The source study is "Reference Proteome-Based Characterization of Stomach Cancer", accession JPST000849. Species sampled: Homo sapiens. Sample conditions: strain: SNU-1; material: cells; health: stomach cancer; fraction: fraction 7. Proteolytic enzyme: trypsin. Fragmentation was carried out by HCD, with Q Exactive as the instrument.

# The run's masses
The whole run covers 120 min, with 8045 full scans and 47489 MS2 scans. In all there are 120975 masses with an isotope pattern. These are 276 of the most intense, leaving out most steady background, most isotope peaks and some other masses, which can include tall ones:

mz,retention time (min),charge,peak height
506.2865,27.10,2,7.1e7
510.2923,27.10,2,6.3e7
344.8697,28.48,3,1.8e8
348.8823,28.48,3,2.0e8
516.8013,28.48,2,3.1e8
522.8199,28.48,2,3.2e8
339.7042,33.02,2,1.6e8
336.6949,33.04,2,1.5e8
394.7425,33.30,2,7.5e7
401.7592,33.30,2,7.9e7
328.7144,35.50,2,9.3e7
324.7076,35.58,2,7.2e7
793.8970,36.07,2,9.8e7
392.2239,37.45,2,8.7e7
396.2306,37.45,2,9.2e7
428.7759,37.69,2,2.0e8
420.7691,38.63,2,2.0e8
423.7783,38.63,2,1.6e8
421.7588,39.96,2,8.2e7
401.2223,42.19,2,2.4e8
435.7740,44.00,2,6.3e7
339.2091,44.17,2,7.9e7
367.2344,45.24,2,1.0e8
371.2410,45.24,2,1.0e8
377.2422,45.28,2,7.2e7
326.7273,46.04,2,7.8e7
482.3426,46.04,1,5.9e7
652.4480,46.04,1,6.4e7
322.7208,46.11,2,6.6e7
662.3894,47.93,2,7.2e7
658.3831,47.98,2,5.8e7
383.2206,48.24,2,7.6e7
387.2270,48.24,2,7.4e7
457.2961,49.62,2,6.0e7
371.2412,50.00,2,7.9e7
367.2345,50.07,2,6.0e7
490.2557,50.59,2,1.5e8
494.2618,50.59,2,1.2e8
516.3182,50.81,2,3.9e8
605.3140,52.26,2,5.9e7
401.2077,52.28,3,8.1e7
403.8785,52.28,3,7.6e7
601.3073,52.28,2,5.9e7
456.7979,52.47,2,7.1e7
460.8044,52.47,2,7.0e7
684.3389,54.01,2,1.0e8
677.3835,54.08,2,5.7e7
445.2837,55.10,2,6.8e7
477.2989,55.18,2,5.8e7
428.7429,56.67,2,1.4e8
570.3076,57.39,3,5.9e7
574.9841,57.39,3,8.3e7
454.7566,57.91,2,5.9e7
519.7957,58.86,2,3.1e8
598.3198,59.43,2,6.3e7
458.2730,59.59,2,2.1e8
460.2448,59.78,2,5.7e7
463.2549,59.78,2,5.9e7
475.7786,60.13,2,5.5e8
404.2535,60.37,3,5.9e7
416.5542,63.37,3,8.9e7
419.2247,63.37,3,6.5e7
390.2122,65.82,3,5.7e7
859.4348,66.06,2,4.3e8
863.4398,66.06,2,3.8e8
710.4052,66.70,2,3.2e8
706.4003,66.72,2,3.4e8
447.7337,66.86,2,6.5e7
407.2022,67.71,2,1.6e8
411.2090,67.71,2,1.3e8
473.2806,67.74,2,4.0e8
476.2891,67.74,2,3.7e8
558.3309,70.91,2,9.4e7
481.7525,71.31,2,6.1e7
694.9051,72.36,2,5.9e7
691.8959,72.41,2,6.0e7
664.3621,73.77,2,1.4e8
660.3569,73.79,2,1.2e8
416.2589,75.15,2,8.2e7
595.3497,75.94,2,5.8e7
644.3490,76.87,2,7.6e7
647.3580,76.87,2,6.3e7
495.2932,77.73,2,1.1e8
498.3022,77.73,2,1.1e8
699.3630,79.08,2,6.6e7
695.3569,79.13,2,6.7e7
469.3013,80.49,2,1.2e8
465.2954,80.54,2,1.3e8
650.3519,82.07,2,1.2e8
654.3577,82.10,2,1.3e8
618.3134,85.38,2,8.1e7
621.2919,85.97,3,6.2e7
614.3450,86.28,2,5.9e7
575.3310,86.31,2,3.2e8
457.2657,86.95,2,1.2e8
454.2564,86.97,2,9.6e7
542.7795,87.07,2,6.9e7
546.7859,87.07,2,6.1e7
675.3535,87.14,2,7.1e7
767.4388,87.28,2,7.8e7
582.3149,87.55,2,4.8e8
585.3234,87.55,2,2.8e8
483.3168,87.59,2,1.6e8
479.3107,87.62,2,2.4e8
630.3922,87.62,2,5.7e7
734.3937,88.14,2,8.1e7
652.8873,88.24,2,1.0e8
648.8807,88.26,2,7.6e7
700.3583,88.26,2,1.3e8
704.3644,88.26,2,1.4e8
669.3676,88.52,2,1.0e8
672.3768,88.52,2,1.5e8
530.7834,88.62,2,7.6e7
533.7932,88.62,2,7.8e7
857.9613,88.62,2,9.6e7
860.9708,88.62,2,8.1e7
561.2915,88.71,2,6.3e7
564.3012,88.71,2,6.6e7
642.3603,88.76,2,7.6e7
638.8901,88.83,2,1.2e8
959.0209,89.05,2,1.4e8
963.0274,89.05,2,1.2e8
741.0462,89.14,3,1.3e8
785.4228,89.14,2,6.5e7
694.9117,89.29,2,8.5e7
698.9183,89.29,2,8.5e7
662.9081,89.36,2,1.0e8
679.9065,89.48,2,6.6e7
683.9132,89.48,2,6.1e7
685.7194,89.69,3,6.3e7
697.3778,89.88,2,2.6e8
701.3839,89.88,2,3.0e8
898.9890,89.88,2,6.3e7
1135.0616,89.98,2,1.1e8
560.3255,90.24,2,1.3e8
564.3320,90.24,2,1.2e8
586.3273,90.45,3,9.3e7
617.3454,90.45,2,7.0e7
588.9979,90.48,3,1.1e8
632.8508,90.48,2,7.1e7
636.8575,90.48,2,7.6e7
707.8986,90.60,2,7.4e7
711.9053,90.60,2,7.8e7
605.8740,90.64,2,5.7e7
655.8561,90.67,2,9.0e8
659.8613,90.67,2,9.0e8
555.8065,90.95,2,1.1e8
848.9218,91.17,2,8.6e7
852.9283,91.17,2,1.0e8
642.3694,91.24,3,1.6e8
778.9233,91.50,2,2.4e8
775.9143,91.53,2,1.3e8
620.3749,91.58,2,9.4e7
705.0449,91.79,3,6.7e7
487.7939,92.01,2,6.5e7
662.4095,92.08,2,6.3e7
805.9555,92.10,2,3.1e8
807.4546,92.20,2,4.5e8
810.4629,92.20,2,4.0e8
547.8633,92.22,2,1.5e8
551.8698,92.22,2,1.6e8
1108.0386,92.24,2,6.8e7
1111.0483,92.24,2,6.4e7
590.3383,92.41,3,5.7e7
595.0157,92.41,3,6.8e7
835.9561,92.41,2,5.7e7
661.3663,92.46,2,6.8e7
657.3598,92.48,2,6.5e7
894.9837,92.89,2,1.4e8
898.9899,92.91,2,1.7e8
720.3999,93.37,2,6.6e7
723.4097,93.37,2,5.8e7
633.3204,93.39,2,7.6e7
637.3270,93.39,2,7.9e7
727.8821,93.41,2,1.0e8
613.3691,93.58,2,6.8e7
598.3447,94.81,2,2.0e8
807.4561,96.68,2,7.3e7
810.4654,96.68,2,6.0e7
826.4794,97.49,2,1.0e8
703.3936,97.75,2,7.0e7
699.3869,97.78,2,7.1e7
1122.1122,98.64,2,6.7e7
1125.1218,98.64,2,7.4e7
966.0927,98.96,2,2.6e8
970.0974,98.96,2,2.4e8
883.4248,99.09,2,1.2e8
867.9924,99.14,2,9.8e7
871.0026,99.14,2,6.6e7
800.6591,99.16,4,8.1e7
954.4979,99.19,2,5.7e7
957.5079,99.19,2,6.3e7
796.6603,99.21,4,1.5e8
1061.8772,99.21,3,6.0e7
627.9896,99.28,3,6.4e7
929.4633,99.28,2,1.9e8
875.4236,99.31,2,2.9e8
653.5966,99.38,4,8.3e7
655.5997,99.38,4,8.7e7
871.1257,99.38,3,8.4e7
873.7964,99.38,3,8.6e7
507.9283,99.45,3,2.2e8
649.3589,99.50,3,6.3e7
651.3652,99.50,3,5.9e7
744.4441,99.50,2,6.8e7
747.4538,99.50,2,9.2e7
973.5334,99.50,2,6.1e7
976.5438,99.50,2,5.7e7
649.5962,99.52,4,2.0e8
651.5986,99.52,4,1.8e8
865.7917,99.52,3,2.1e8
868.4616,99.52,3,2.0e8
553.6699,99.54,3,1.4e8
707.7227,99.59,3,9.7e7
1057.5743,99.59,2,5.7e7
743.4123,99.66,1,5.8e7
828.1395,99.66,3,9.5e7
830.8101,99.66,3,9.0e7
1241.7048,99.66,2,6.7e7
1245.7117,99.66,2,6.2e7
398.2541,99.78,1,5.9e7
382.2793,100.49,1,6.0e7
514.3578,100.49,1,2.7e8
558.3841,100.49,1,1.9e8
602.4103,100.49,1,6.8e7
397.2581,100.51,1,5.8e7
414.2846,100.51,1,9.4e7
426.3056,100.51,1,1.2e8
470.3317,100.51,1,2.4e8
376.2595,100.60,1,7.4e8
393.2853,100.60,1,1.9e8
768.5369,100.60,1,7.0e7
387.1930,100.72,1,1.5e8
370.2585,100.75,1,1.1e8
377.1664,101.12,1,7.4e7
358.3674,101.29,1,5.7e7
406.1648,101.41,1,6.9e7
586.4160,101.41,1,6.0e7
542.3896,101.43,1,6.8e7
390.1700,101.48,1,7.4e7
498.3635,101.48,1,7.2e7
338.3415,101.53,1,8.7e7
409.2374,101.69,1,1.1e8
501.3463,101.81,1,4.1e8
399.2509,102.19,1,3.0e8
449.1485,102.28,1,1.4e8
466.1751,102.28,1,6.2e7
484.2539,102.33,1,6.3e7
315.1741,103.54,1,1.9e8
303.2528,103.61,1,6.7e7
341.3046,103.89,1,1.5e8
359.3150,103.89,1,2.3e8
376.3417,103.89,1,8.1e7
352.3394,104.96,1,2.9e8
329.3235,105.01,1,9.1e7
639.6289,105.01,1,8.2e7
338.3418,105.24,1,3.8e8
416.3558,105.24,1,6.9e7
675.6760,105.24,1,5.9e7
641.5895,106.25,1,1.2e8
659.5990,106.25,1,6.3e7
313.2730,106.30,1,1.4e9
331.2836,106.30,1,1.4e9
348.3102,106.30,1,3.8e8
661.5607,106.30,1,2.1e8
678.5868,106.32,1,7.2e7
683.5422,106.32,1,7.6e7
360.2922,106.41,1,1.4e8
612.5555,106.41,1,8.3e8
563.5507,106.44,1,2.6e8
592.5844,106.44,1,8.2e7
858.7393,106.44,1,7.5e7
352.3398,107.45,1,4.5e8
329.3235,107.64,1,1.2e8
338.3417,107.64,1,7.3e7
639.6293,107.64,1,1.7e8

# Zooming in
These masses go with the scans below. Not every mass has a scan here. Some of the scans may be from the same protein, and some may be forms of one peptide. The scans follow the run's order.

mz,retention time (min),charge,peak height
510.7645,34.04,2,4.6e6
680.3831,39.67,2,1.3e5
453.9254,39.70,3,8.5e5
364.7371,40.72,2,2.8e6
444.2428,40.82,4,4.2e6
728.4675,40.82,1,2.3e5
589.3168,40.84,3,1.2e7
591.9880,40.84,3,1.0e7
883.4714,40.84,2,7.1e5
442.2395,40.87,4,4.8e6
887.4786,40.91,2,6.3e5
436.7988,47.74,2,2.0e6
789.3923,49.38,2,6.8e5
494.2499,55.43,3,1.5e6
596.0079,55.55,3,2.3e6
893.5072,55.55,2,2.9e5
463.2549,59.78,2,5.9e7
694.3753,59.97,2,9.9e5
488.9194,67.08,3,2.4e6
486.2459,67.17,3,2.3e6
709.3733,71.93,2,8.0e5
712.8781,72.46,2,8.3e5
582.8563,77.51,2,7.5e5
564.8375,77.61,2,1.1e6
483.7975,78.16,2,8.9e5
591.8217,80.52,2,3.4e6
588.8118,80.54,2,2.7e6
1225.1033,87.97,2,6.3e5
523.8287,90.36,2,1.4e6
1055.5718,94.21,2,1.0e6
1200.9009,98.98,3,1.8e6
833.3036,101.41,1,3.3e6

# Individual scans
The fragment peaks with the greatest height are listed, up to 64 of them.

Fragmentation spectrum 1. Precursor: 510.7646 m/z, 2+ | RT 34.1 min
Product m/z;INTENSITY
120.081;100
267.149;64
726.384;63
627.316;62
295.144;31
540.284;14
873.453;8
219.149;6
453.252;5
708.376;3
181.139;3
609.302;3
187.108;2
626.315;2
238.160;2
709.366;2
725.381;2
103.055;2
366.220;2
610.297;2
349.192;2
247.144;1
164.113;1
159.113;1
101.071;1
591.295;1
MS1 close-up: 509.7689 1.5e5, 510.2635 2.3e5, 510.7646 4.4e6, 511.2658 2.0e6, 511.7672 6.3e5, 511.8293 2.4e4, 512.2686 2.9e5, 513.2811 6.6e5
Fragment assignments:
181.14,y1 +R(+6)
238.16,y2 +G
366.22,y3 +Q
453.25,y4 +S
540.28,y5 +S
627.32,y6 +S
726.38,y7 +V
873.45,y8 +F
295.14,b2 +FF
164.11,y1-NH3
349.19,y3-NH3
609.30,y6-H2O
708.38,y7-H2O
267.15,a2
159.11,internal VS-CO
187.11,internal VS
219.15,internal FV-CO
247.14,internal FV
101.07,immonium Q
120.08,immonium F
Best hit: FFVSSSQGR(+6)
Certainty: 0.99

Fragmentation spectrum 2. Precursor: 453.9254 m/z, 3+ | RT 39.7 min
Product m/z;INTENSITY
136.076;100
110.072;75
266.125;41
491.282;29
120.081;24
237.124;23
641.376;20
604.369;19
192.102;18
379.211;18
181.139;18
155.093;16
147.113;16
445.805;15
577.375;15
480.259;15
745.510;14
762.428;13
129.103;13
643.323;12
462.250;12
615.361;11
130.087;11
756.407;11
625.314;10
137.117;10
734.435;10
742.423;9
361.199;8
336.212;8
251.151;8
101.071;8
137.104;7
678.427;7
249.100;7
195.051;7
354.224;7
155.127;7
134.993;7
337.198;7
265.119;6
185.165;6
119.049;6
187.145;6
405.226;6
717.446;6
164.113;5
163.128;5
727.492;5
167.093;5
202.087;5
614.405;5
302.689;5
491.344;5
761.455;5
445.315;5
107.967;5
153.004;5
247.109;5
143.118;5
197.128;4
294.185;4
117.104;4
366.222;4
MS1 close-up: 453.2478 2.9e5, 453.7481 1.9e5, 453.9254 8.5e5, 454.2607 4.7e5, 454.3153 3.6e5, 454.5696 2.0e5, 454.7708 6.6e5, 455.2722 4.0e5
Fragment assignments:
155.13,y1 +K(+8)
354.22,y3 +QA
491.28,y4 +H
604.37,y5 +I
302.69,y5^2+
717.45,y6 +L
266.13,b2 +HQ
379.21,b3 +I
480.26,b4 +T
643.32,b5 +Y
756.41,b6 +L
137.12,y1-H2O
336.21,y3-H2O
337.20,y3-NH3
249.10,b2-NH3
361.20,b3-H2O
462.25,b4-H2O
625.31,b5-H2O
237.12,internal TY-CO
247.11,internal TY-H2O
251.15,internal IH
265.12,internal TY
101.07,immonium Q
110.07,immonium H
136.08,immonium Y
Best hit: HQITYLIHQAK(+8)
Certainty: 0.99

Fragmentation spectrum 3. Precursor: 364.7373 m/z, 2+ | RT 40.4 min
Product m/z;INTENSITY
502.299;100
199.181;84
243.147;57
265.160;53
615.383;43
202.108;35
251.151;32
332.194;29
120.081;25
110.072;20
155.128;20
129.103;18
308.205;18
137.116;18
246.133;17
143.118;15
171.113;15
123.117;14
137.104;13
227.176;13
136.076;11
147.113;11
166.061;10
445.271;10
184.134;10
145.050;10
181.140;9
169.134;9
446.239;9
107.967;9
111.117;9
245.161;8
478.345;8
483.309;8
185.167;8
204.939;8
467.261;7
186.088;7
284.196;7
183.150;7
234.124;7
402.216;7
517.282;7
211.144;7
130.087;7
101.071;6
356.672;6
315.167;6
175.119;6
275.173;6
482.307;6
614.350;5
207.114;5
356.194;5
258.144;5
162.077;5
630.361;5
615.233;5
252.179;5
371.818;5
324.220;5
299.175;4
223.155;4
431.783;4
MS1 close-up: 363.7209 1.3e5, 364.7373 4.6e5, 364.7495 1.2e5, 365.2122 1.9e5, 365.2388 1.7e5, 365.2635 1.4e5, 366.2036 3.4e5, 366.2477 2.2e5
Fragment assignments:
147.11,y1 +K
275.17,y2 +Q
332.19,y3 +G
502.30,y5 +GL
615.38,y6 +L
227.18,b2 +LL
284.20,b3 +G
129.10,y1-H2O
130.09,y1-NH3
258.14,y2-NH3
315.17,y3-NH3
199.18,a2
356.19,internal GLGQ
101.07,immonium Q
Best hit: LLGLGQK
Certainty: 0.95

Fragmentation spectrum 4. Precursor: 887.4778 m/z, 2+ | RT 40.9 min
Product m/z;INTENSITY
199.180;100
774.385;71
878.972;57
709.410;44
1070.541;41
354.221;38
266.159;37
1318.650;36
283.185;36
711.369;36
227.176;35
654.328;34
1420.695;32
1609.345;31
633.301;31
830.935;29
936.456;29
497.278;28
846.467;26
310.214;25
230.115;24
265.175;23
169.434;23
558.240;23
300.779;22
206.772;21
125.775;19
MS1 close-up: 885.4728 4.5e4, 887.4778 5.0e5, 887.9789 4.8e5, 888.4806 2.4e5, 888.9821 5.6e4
Fragment assignments:
283.19,y2 +QK(+8)
354.22,y3 +A
709.41,y6 +NQL
846.47,y7 +H
1070.54,y9 +SH
1318.65,y11 +TF
774.39,y13^2+ +TQ
830.94,y14^2+ +I
227.18,b2 +LI
654.33,b11^2+
265.18,y2-H2O
266.16,y2-NH3
310.21,b3-H2O
199.18,a2
878.97,parent-NH3^2+
230.12,internal TQ
Best hit: LITQTFSHHNQLAQK(+8)
Certainty: 0.99

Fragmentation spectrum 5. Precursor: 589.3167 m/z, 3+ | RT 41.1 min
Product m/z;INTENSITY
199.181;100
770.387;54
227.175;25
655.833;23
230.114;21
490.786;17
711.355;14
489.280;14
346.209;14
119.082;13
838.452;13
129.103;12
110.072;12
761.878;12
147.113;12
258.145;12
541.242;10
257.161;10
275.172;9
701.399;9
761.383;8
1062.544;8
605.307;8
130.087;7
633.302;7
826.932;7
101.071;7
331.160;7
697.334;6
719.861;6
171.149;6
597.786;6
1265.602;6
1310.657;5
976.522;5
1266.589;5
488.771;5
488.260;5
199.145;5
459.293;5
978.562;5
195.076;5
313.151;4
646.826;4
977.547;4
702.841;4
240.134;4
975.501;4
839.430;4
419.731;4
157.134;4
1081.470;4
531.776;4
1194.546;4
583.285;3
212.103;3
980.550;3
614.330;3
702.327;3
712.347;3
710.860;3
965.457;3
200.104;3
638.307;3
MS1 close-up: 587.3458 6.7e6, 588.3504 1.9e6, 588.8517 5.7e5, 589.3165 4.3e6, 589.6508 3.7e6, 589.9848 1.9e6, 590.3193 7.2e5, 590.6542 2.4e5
Relative to scan 4, the neutral mass is about 8.01 Da lighter. Shared peaks include scan 4's b2. Shifted by that mass: that scan's y2 to 275.17, y3 to 346.21, y6 to 701.40, y7 to 838.45, y9 to 1062.54.
Fragment assignments:
147.11,y1 +K
275.17,y2 +Q
346.21,y3 +A
459.29,y4 +L
701.40,y6 +NQ
838.45,y7 +H
419.73,y7^2+
488.26,y8^2+ +H
1062.54,y9 +S
531.78,y9^2+
605.31,y10^2+ +F
1310.66,y11 +T
655.83,y11^2+
719.86,y12^2+ +Q
770.39,y13^2+ +T
826.93,y14^2+ +I
227.18,b2 +LI
129.10,y1-H2O
130.09,y1-NH3
257.16,y2-H2O
258.15,y2-NH3
646.83,y11-H2O^2+
711.36,y12-NH3^2+
761.38,y13-H2O^2+
761.88,y13-NH3^2+
199.18,a2
200.10,internal AQ
212.10,internal TQ-H2O
230.11,internal TQ
313.15,internal TQT-H2O
331.16,internal TQT
101.07,immonium Q
110.07,immonium H
Best hit: LITQTFSHHNQLAQK
Certainty: 0.99

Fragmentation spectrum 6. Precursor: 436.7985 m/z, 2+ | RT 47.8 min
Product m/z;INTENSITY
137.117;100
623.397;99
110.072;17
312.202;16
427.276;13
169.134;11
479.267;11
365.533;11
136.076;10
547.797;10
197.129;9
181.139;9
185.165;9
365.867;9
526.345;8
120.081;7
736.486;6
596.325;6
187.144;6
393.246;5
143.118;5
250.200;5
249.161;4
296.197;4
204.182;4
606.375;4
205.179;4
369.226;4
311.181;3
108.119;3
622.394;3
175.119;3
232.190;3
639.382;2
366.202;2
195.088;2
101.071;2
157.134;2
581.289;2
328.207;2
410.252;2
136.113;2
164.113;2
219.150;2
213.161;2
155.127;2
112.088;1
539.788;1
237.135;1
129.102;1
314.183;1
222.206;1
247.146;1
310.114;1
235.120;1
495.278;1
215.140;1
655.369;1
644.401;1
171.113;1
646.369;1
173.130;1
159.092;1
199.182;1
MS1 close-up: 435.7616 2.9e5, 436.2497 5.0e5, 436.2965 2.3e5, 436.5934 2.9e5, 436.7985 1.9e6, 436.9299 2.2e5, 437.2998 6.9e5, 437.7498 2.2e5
Fragment assignments: no ion series assigned
Best hit: unknown

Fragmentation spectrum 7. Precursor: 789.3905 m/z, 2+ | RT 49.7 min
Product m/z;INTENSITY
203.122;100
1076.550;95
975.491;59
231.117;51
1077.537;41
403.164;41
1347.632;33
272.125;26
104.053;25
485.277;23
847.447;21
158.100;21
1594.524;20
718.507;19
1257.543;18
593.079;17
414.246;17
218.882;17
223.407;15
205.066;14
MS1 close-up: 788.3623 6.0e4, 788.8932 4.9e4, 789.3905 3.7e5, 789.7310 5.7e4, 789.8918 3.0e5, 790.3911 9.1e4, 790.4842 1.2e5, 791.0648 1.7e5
Fragment assignments:
414.25,y4
485.28,y5 +A
847.45,y8 +QAY
975.49,y10 +GA
1076.55,y11 +T
231.12,b2 +MV
403.16,b4 +GD
203.12,a2
272.13,internal VGD
104.05,immonium M
Best hit: MVGDVTGAQAYASTAK(+8)
Certainty: 0.90

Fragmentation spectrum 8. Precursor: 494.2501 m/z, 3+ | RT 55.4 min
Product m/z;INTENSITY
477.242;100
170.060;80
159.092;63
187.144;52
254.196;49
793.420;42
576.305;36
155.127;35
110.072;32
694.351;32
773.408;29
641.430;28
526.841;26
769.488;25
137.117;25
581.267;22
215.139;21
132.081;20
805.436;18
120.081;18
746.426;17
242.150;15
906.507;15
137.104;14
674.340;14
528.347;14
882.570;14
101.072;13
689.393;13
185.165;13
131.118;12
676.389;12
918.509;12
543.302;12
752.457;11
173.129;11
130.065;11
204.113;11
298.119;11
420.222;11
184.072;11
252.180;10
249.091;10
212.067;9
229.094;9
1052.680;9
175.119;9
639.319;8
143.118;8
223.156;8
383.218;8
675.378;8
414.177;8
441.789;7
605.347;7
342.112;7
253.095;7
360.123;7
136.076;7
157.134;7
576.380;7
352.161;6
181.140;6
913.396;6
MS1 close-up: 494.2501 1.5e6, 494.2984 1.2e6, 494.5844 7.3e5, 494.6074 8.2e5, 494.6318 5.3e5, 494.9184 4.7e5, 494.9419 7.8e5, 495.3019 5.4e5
Fragment assignments:
155.13,y1 +K(+8)
254.20,y2 +V
605.35,y5 +HVD
676.39,y6 +A
805.44,y7 +E
918.51,y8 +I
137.12,y1-H2O
639.32,y11-NH3^2+
298.12,b2-NH3
352.16,internal HVD
101.07,immonium Q
110.07,immonium H
159.09,immonium W
Best hit: WQTM(ox)IEAHVDVK(+8)
Certainty: 0.99

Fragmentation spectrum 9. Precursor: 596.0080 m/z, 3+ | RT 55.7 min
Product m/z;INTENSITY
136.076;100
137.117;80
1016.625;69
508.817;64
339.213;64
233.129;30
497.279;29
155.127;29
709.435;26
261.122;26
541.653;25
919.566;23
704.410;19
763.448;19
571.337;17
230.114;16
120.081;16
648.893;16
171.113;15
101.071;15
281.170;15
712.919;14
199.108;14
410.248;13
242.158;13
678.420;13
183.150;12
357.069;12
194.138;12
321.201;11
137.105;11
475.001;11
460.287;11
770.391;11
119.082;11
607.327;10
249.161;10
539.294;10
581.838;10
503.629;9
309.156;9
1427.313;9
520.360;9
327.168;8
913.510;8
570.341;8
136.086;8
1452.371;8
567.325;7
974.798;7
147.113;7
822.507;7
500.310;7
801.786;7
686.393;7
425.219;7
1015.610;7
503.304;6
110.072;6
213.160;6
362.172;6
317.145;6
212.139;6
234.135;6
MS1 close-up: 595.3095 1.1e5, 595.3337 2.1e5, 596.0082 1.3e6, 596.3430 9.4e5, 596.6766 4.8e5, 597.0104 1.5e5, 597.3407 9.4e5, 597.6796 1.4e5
Fragment assignments:
155.13,y1 +K(+8)
242.16,y2 +S
339.21,y3 +P
410.25,y4 +A
497.28,y5 +S
709.44,y7 +LV
822.51,y8 +L
919.57,y9 +P
460.29,y9^2+
1016.63,y10 +P
508.82,y10^2+
648.89,y13^2+ +SGK(+8)
712.92,y14^2+ +Q
763.45,y15^2+ +T
541.65,y16^3+ +P
261.12,b2 +YP
362.17,b3 +T
770.39,b7
539.29,b10^2+ +PPL
137.12,y1-H2O
321.20,y3-H2O
500.31,y10-NH3^2+
704.41,y14-NH3^2+
425.22,b8-H2O^2+
233.13,a2
171.11,internal PT-CO
194.14,internal GK(+8)
199.11,internal PT
213.16,internal LV
230.11,internal TQ
281.17,internal SGK(+8)
309.16,internal PTQ-H2O
317.15,internal TQS
327.17,internal PTQ
607.33,internal PTQSGK(+8)
101.07,immonium Q
136.08,immonium Y
Best hit: YPTQSGK(+8)PPLLVSAPSK(+8)
Certainty: 0.99

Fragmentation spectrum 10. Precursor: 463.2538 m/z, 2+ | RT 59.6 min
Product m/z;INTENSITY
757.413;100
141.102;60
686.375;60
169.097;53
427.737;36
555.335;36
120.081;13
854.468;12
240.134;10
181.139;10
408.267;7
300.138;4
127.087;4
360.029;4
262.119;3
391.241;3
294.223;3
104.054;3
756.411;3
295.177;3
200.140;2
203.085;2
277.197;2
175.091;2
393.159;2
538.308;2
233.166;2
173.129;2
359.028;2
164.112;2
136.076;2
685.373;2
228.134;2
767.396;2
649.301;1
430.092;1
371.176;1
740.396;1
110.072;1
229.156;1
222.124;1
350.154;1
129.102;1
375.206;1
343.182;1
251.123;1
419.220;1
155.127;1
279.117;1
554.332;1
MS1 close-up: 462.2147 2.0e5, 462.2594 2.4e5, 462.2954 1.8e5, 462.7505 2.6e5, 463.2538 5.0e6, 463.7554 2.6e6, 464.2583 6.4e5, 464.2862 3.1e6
Fragment assignments:
181.14,y1 +R(+6)
294.22,y2 +I
408.27,y3 +N
555.34,y4 +F
686.38,y5 +M
757.41,y6 +A
854.47,y7 +P
427.74,y7^2+
169.10,b2 +AP
240.13,b3 +A
371.18,b4 +M
164.11,y1-NH3
277.20,y2-NH3
391.24,y3-NH3
538.31,y4-NH3
419.22,y7-NH3^2+
222.12,b3-H2O
141.10,a2
343.18,a4
175.09,internal AM-CO
200.14,internal NI-CO
203.09,internal AM
228.13,internal NI
251.12,internal MF-CO
262.12,internal FN
279.12,internal MF
300.14,internal PAM
350.15,internal AMF
375.21,internal FNI
393.16,internal MFN
104.05,immonium M
120.08,immonium F
Best hit: APAMFNIR(+6)
Certainty: 0.99

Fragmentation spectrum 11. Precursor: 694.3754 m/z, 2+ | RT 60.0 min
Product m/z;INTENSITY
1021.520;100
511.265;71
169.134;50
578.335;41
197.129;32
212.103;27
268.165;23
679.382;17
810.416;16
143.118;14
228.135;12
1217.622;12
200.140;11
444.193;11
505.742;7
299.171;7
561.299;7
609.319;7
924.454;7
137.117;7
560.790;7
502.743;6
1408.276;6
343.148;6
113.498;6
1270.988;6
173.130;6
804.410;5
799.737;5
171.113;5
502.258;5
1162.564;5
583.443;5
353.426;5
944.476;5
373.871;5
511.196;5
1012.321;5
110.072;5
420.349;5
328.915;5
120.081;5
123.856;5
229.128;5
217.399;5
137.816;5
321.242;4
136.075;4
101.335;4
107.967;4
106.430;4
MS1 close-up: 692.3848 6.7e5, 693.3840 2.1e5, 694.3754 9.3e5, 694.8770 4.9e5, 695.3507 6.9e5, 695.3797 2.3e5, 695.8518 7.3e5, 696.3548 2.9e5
Fragment assignments:
679.38,y7
924.45,y9 +NM
1021.52,y10 +P
511.27,y10^2+
560.79,y11^2+ +V
1217.62,y12 +P
609.32,y12^2+
171.11,b2 +AV
268.17,b3 +P
578.34,b6 +VPN
810.42,b8 +MT
502.26,y10-H2O^2+
502.74,y10-NH3^2+
561.30,b6-NH3
143.12,a2
169.13,internal VP-CO
197.13,internal VP
212.10,internal PN
444.19,internal PNMT
Best hit: AVPVPNMTPSGVGR(+6)
Certainty: 0.99

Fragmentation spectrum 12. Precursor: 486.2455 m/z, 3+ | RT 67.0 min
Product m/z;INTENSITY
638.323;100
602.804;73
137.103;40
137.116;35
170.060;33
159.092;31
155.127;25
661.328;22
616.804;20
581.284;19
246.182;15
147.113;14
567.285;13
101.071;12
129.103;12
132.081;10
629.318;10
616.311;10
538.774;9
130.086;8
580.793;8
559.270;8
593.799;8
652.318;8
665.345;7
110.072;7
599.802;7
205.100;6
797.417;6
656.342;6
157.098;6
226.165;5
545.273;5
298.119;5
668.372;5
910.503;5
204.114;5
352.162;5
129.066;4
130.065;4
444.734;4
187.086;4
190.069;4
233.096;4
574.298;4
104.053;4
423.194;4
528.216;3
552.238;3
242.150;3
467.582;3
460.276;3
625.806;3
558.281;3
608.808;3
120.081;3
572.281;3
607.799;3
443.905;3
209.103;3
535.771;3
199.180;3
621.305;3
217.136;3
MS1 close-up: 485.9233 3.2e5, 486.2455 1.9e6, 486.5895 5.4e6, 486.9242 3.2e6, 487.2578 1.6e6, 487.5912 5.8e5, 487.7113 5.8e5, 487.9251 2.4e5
Fragment assignments:
147.11,y1 +K
246.18,y2 +V
460.28,y4 +VD
668.37,y6 +AH
797.42,y7 +E
910.50,y8 +I
129.10,y1-H2O
130.09,y1-NH3
298.12,b2-NH3
101.07,immonium Q
104.05,immonium M
110.07,immonium H
159.09,immonium W
Best hit: WQTMIEAHVDVK
Certainty: 0.90

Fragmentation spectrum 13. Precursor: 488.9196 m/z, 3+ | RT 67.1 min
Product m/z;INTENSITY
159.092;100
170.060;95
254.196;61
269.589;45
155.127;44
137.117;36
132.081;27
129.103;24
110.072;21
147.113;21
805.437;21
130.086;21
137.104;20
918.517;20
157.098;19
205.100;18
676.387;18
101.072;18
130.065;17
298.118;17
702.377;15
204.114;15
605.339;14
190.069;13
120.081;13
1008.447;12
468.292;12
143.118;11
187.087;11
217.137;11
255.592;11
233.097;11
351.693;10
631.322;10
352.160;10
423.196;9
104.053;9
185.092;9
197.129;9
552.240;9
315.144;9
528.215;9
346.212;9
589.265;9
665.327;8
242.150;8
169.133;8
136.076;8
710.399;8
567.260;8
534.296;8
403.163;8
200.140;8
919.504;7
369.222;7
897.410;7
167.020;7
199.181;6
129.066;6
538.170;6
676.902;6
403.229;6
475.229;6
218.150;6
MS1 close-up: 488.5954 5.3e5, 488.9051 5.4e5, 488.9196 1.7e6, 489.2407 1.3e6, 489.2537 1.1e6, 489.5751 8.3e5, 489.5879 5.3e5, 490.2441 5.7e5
Compared with scan 12, this peptide measures about 8.02 Da heavier. Shifted by that mass: that scan's y4 to 468.29, y6 to 676.39, y7 to 805.44, y8 to 918.52.
Fragment assignments:
155.13,y1 +K(+8)
254.20,y2 +V
369.22,y3 +D
468.29,y4 +V
676.39,y6 +AH
805.44,y7 +E
918.52,y8 +I
315.14,b2 +WQ
137.12,y1-H2O
631.32,y11-NH3^2+
298.12,b2-NH3
352.16,internal HVD
423.20,internal AHVD
101.07,immonium Q
104.05,immonium M
110.07,immonium H
159.09,immonium W
Best hit: WQTMIEAHVDVK(+8)
Certainty: 0.99

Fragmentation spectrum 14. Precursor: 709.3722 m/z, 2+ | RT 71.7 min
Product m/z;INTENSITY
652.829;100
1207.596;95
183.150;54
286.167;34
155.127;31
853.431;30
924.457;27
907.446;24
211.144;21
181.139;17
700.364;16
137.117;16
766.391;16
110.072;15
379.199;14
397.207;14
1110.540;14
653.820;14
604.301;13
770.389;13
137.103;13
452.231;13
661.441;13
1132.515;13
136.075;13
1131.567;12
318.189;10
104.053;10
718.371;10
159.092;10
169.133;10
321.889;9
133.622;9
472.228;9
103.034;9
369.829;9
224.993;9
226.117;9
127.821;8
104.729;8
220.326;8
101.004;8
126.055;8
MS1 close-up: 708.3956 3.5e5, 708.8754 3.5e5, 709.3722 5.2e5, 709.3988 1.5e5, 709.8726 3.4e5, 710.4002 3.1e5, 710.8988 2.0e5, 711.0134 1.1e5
Fragment assignments:
181.14,y1 +R(+6)
766.39,y6
853.43,y7 +S
924.46,y8 +A
1110.54,y9 +W
1207.60,y10 +P
604.30,y10^2+
652.83,y11^2+ +P
211.14,b2 +LP
907.45,y8-NH3
183.15,a2
700.36,parent-H2O^2+
226.12,internal PQ
452.23,internal PPWA
104.05,immonium M
159.09,immonium W
Best hit: LPPWASPQTMQR(+6)
Certainty: 0.99

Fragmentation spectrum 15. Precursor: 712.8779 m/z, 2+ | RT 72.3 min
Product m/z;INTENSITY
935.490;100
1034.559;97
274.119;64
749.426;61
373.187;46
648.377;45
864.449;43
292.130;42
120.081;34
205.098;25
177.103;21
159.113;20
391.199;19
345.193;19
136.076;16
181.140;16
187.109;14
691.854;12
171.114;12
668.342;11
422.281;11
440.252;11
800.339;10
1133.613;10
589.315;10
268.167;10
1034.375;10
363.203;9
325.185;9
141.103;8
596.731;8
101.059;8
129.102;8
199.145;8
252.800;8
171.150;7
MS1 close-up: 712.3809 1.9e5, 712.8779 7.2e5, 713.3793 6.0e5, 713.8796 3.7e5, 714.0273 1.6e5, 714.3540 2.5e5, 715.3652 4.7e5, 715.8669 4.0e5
Fragment assignments:
181.14,y1 +R(+6)
422.28,y3 +LQ
648.38,y5 +PE
749.43,y6 +T
864.45,y7 +D
935.49,y8 +A
1034.56,y9 +V
205.10,b2 +GF
292.13,b3 +S
391.20,b4 +V
274.12,b3-H2O
373.19,b4-H2O
177.10,a2
363.20,a4
159.11,internal SV-CO
171.11,internal VA
171.15,internal VV-CO
187.11,internal SV
199.15,internal VV
120.08,immonium F
Best hit: GFSVVADTPELQR(+6)
Certainty: 0.99

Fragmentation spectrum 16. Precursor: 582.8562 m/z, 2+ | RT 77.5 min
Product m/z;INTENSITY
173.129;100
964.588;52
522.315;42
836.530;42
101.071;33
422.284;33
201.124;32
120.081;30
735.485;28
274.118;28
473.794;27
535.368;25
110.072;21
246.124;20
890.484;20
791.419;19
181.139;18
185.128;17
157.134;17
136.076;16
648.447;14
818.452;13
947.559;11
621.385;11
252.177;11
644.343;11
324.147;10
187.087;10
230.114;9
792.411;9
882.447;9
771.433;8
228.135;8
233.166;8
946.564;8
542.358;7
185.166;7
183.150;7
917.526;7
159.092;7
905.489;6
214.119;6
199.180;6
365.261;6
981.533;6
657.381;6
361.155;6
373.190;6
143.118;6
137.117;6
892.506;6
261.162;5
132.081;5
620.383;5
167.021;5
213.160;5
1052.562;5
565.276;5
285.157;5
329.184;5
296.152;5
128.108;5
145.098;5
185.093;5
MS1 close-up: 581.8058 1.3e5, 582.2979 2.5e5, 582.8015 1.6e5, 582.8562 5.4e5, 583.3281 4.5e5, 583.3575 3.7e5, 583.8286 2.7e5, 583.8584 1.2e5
Fragment assignments:
181.14,y1 +R(+6)
252.18,y2 +A
365.26,y3 +L
422.28,y4 +G
535.37,y5 +L
648.45,y6 +L
735.49,y7 +S
836.53,y8 +T
964.59,y9 +Q
201.12,b2 +TV
329.18,b3 +Q
947.56,y9-NH3
473.79,y9-H2O^2+
173.13,a2
157.13,internal LA-CO
185.13,internal LA
228.14,internal VQ
230.11,internal QT
101.07,immonium Q
Best hit: TVQTSLLGLAR(+6)
Certainty: 0.99

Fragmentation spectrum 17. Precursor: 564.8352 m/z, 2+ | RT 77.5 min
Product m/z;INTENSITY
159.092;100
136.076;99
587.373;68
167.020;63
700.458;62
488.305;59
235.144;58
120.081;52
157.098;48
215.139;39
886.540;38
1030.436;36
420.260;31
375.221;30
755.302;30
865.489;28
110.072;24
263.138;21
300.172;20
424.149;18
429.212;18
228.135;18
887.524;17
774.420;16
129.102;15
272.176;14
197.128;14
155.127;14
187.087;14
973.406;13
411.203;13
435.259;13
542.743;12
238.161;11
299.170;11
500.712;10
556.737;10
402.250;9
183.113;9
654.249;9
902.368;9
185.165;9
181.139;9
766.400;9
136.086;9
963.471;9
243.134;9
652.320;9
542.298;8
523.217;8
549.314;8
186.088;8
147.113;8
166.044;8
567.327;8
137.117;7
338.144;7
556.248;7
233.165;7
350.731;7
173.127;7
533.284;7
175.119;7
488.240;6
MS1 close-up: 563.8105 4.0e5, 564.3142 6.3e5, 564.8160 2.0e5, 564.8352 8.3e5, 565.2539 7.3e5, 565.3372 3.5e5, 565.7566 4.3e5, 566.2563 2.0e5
Fragment assignments:
181.14,y1 +R(+6)
238.16,y2 +G
375.22,y3 +H
488.31,y4 +I
587.37,y5 +V
700.46,y6 +L
350.73,y6^2+
886.54,y7 +W
243.13,b2 +EL
429.21,b3 +W
542.30,b4 +L
435.26,y7-NH3^2+
411.20,b3-H2O
215.14,a2
110.07,immonium H
159.09,immonium W
Best hit: ELWLVIHGR(+6)
Certainty: 0.99

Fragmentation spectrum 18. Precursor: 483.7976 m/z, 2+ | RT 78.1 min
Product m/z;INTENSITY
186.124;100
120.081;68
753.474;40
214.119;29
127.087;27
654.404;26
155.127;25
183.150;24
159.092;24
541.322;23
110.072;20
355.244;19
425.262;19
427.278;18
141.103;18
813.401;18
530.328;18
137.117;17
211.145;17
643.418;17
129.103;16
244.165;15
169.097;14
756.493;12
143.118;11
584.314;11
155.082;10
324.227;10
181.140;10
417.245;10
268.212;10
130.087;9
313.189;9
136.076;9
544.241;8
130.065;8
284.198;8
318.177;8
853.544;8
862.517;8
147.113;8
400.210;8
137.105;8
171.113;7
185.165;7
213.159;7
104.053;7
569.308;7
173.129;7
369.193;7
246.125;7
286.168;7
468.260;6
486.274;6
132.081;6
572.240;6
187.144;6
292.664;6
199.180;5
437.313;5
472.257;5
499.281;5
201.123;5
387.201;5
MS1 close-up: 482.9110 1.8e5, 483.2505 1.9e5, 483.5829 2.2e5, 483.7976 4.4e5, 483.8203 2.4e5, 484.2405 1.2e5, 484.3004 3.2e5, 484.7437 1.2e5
Fragment assignments:
155.13,y1 +K(+8)
268.21,y2 +I
355.24,y3 +S
541.32,y4 +W
654.40,y5 +I
753.47,y6 +V
214.12,b2 +NV
313.19,b3 +V
137.12,y1-H2O
186.12,a2
369.19,internal IWS-H2O
387.20,internal IWS
486.27,internal VIWS
159.09,immonium W
Best hit: NVVIWSIK(+8)
Certainty: 0.99

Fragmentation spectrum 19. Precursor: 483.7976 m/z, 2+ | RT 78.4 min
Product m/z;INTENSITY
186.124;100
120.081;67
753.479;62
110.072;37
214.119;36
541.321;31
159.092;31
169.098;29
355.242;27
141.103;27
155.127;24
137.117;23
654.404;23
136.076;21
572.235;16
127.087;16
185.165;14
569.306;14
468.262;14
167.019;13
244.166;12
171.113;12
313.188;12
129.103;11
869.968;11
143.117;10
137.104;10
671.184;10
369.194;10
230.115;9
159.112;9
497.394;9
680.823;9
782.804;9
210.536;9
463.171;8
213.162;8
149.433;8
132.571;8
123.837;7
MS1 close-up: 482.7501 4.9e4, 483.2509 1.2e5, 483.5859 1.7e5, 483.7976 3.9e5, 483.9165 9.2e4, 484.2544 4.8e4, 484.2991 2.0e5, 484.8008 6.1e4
Same precursor as scan 18 and at about the same time. Recurring here: that scan's b2, b3, y1, y3, y4, y5 and y6.
Fragment assignments:
155.13,y1 +K(+8)
355.24,y3 +SI
541.32,y4 +W
654.40,y5 +I
753.48,y6 +V
214.12,b2 +NV
313.19,b3 +V
137.12,y1-H2O
186.12,a2
159.09,immonium W
Best hit: NVVIWSIK(+8)
Certainty: 0.99

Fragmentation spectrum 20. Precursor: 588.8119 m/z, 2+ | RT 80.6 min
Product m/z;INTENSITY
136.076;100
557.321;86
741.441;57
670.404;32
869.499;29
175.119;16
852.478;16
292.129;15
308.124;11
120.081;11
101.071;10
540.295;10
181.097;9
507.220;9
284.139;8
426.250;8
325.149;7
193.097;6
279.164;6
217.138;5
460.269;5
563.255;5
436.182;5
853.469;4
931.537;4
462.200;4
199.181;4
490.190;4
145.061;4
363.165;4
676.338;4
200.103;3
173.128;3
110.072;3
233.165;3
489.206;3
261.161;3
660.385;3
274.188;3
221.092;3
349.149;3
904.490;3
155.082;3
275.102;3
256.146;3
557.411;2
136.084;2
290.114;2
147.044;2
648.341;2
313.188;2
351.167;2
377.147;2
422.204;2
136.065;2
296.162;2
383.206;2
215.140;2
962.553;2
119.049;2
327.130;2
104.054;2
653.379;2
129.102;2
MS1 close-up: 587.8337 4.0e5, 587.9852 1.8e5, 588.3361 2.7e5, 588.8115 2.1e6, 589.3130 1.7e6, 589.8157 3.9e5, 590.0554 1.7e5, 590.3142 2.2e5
Fragment assignments:
175.12,y1 +R
274.19,y2 +V
460.27,y3 +W
557.32,y4 +P
670.40,y5 +L
741.44,y6 +A
869.50,y7 +Q
145.06,b2 +SG
308.12,b3 +Y
436.18,b4 +Q
507.22,b5 +A
540.30,y4-NH3
653.38,y5-NH3
852.48,y7-NH3
290.11,b3-H2O
489.21,b5-H2O
490.19,b5-NH3
193.10,internal GY-CO
200.10,internal QA
221.09,internal GY
256.15,internal PW-CO
284.14,internal PW
292.13,internal YQ
313.19,internal QAL
349.15,internal GYQ
363.17,internal YQA
383.21,internal PWV
101.07,immonium Q
136.08,immonium Y
Best hit: SGYQALPWVR
Certainty: 0.99

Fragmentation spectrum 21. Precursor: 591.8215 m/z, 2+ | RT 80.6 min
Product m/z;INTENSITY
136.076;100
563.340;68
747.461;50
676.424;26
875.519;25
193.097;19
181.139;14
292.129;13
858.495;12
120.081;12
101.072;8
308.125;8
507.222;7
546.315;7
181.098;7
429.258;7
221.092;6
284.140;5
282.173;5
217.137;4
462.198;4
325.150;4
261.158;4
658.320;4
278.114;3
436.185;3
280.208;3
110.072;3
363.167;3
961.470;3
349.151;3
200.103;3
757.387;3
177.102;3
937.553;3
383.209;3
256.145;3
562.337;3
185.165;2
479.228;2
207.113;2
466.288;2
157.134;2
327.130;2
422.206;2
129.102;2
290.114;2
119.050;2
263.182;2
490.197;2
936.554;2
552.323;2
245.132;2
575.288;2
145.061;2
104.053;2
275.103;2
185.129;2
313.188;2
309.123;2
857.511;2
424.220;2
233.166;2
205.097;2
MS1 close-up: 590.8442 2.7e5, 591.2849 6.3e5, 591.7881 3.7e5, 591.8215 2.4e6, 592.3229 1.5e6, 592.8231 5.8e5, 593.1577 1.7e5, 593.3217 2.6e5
Compared with scan 20, the neutral mass is about 6.02 Da heavier. The peaks in common include that scan's b2, b3, b4 and b5. Moved by the same mass: that scan's y1 to 181.14, y2 to 280.21, y3 to 466.29, y4 to 563.34, y5 to 676.42.
Fragment assignments:
181.14,y1 +R(+6)
280.21,y2 +V
466.29,y3 +W
563.34,y4 +P
676.42,y5 +L
747.46,y6 +A
875.52,y7 +Q
145.06,b2 +SG
308.13,b3 +Y
436.19,b4 +Q
507.22,b5 +A
263.18,y2-NH3
546.32,y4-NH3
858.50,y7-NH3
290.11,b3-H2O
490.20,b5-NH3
479.23,a5
157.13,internal AL-CO
185.13,internal AL
193.10,internal GY-CO
200.10,internal QA
221.09,internal GY
256.15,internal PW-CO
284.14,internal PW
292.13,internal YQ
313.19,internal QAL
349.15,internal GYQ
363.17,internal YQA
383.21,internal PWV
101.07,immonium Q
136.08,immonium Y
Best hit: SGYQALPWVR(+6)
Certainty: 0.99

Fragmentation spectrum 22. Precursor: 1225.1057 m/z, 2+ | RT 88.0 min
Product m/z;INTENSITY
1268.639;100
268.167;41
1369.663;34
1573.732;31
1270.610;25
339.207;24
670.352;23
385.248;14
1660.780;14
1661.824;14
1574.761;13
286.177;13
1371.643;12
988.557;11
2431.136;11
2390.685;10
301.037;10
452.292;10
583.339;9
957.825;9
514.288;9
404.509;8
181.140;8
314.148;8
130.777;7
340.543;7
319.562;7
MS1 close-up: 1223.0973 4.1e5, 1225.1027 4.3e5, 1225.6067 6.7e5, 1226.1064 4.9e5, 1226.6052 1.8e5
Fragment assignments:
181.14,y1 +R(+6)
268.17,y2 +S
339.21,y3 +A
452.29,y4 +I
583.34,y5 +M
670.35,y6 +S
1268.64,y14
1369.66,y15 +T
1660.78,y18 +SGF
286.18,b3 +ATL
385.25,b4 +V
514.29,b5 +E
Best hit: ATLVESSTSGFTPGGGGSSVSMIASR(+6)
Certainty: 0.90

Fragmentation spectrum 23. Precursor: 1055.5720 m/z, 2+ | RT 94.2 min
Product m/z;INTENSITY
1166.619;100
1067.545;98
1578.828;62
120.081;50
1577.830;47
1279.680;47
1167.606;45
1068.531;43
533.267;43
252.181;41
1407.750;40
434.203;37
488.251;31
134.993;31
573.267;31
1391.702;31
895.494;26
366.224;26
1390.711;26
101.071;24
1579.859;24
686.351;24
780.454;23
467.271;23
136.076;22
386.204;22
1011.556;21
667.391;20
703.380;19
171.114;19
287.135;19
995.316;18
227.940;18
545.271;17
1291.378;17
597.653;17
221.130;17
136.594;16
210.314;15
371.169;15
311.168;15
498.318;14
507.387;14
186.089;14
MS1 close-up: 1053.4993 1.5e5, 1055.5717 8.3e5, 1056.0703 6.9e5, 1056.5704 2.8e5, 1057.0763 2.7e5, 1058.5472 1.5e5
Fragment assignments:
252.18,y2 +PK(+8)
366.22,y3 +N
467.27,y4 +T
667.39,y6 +TV
895.49,y8 +DL
1067.55,y10 +GD
1166.62,y11 +V
1279.68,y12 +I
1407.75,y13 +Q
434.20,b4
533.27,b5 +V
703.38,b7 +GI
1390.71,y13-NH3
573.27,b6-NH3
686.35,b7-NH3
221.13,a2
171.11,internal GI
186.09,internal AN
287.14,internal TAN
386.20,internal TANV
101.07,immonium Q
120.08,immonium F
1391.70,y13-NH3 isotope
Best hit: FTANVGIQIVGDDLTVTNPK(+8)
Certainty: 0.99

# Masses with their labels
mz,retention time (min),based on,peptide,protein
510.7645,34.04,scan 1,FFVSSSQGR(+6),BSG
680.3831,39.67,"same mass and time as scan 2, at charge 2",HQITYLIHQAK(+8),PRCC
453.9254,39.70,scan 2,HQITYLIHQAK(+8),PRCC
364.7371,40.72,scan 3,LLGLGQK,NASP
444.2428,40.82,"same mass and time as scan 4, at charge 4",LITQTFSHHNQLAQK(+8),NUDC
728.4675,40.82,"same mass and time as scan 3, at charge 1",LLGLGQK,NASP
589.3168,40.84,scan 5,LITQTFSHHNQLAQK,NUDC
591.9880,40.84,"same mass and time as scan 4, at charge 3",LITQTFSHHNQLAQK(+8),NUDC
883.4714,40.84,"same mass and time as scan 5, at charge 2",LITQTFSHHNQLAQK,NUDC
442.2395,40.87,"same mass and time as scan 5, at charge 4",LITQTFSHHNQLAQK,NUDC
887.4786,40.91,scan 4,LITQTFSHHNQLAQK(+8),NUDC
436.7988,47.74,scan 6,unassigned,-
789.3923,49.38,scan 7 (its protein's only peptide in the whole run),MVGDVTGAQAYASTAK(+8),IFITM2 (or a close relative) (rests on one peptide)
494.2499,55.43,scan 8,WQTM(ox)IEAHVDVK(+8),RPS3A
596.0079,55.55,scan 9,YPTQSGK(+8)PPLLVSAPSK(+8),DDX24
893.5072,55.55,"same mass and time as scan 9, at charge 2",YPTQSGK(+8)PPLLVSAPSK(+8),DDX24
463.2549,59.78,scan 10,APAMFNIR(+6),RPS3A
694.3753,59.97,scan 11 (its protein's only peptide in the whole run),AVPVPNMTPSGVGR(+6),PDXDC1 (rests on one peptide)
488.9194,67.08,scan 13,WQTMIEAHVDVK(+8),RPS3A
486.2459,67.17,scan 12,WQTMIEAHVDVK,RPS3A
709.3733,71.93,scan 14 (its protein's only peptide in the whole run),LPPWASPQTMQR(+6),ACP2 (rests on one peptide)
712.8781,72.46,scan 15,GFSVVADTPELQR(+6),LASP1
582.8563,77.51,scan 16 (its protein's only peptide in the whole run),TVQTSLLGLAR(+6),NBEAL2 (rests on one peptide)
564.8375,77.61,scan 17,ELWLVIHGR(+6),CYB5B
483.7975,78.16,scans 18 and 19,NVVIWSIK(+8),AP1M2
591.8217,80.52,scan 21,SGYQALPWVR(+6),AP1M2 (or a close relative)
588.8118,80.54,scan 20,SGYQALPWVR,AP1M2 (or a close relative)
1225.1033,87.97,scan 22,ATLVESSTSGFTPGGGGSSVSMIASR(+6),NASP
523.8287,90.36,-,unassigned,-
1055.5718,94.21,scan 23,FTANVGIQIVGDDLTVTNPK(+8),ENO2
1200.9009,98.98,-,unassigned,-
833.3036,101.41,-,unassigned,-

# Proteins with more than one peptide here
- Scans 3 and 22: 2 peptides of Nuclear autoantigenic sperm protein (NASP, P49321). These scans cover residues 46-52 and 672-697 of its 788 residues.
- Scans 8, 10, 12 and 13: 2 peptides of Small ribosomal subunit protein eS1 (RPS3A, P61247). These scans cover residues 35-42 and 117-128 of its 264 residues.
- Scans 18, 19, 20 and 21: 2 peptides of AP-1 complex subunit mu-2 (AP1M2, Q9Y6Q5). These scans cover residues 339-346 and 401-410 of its 423 residues. 1 of the peptides could also come from a close relative.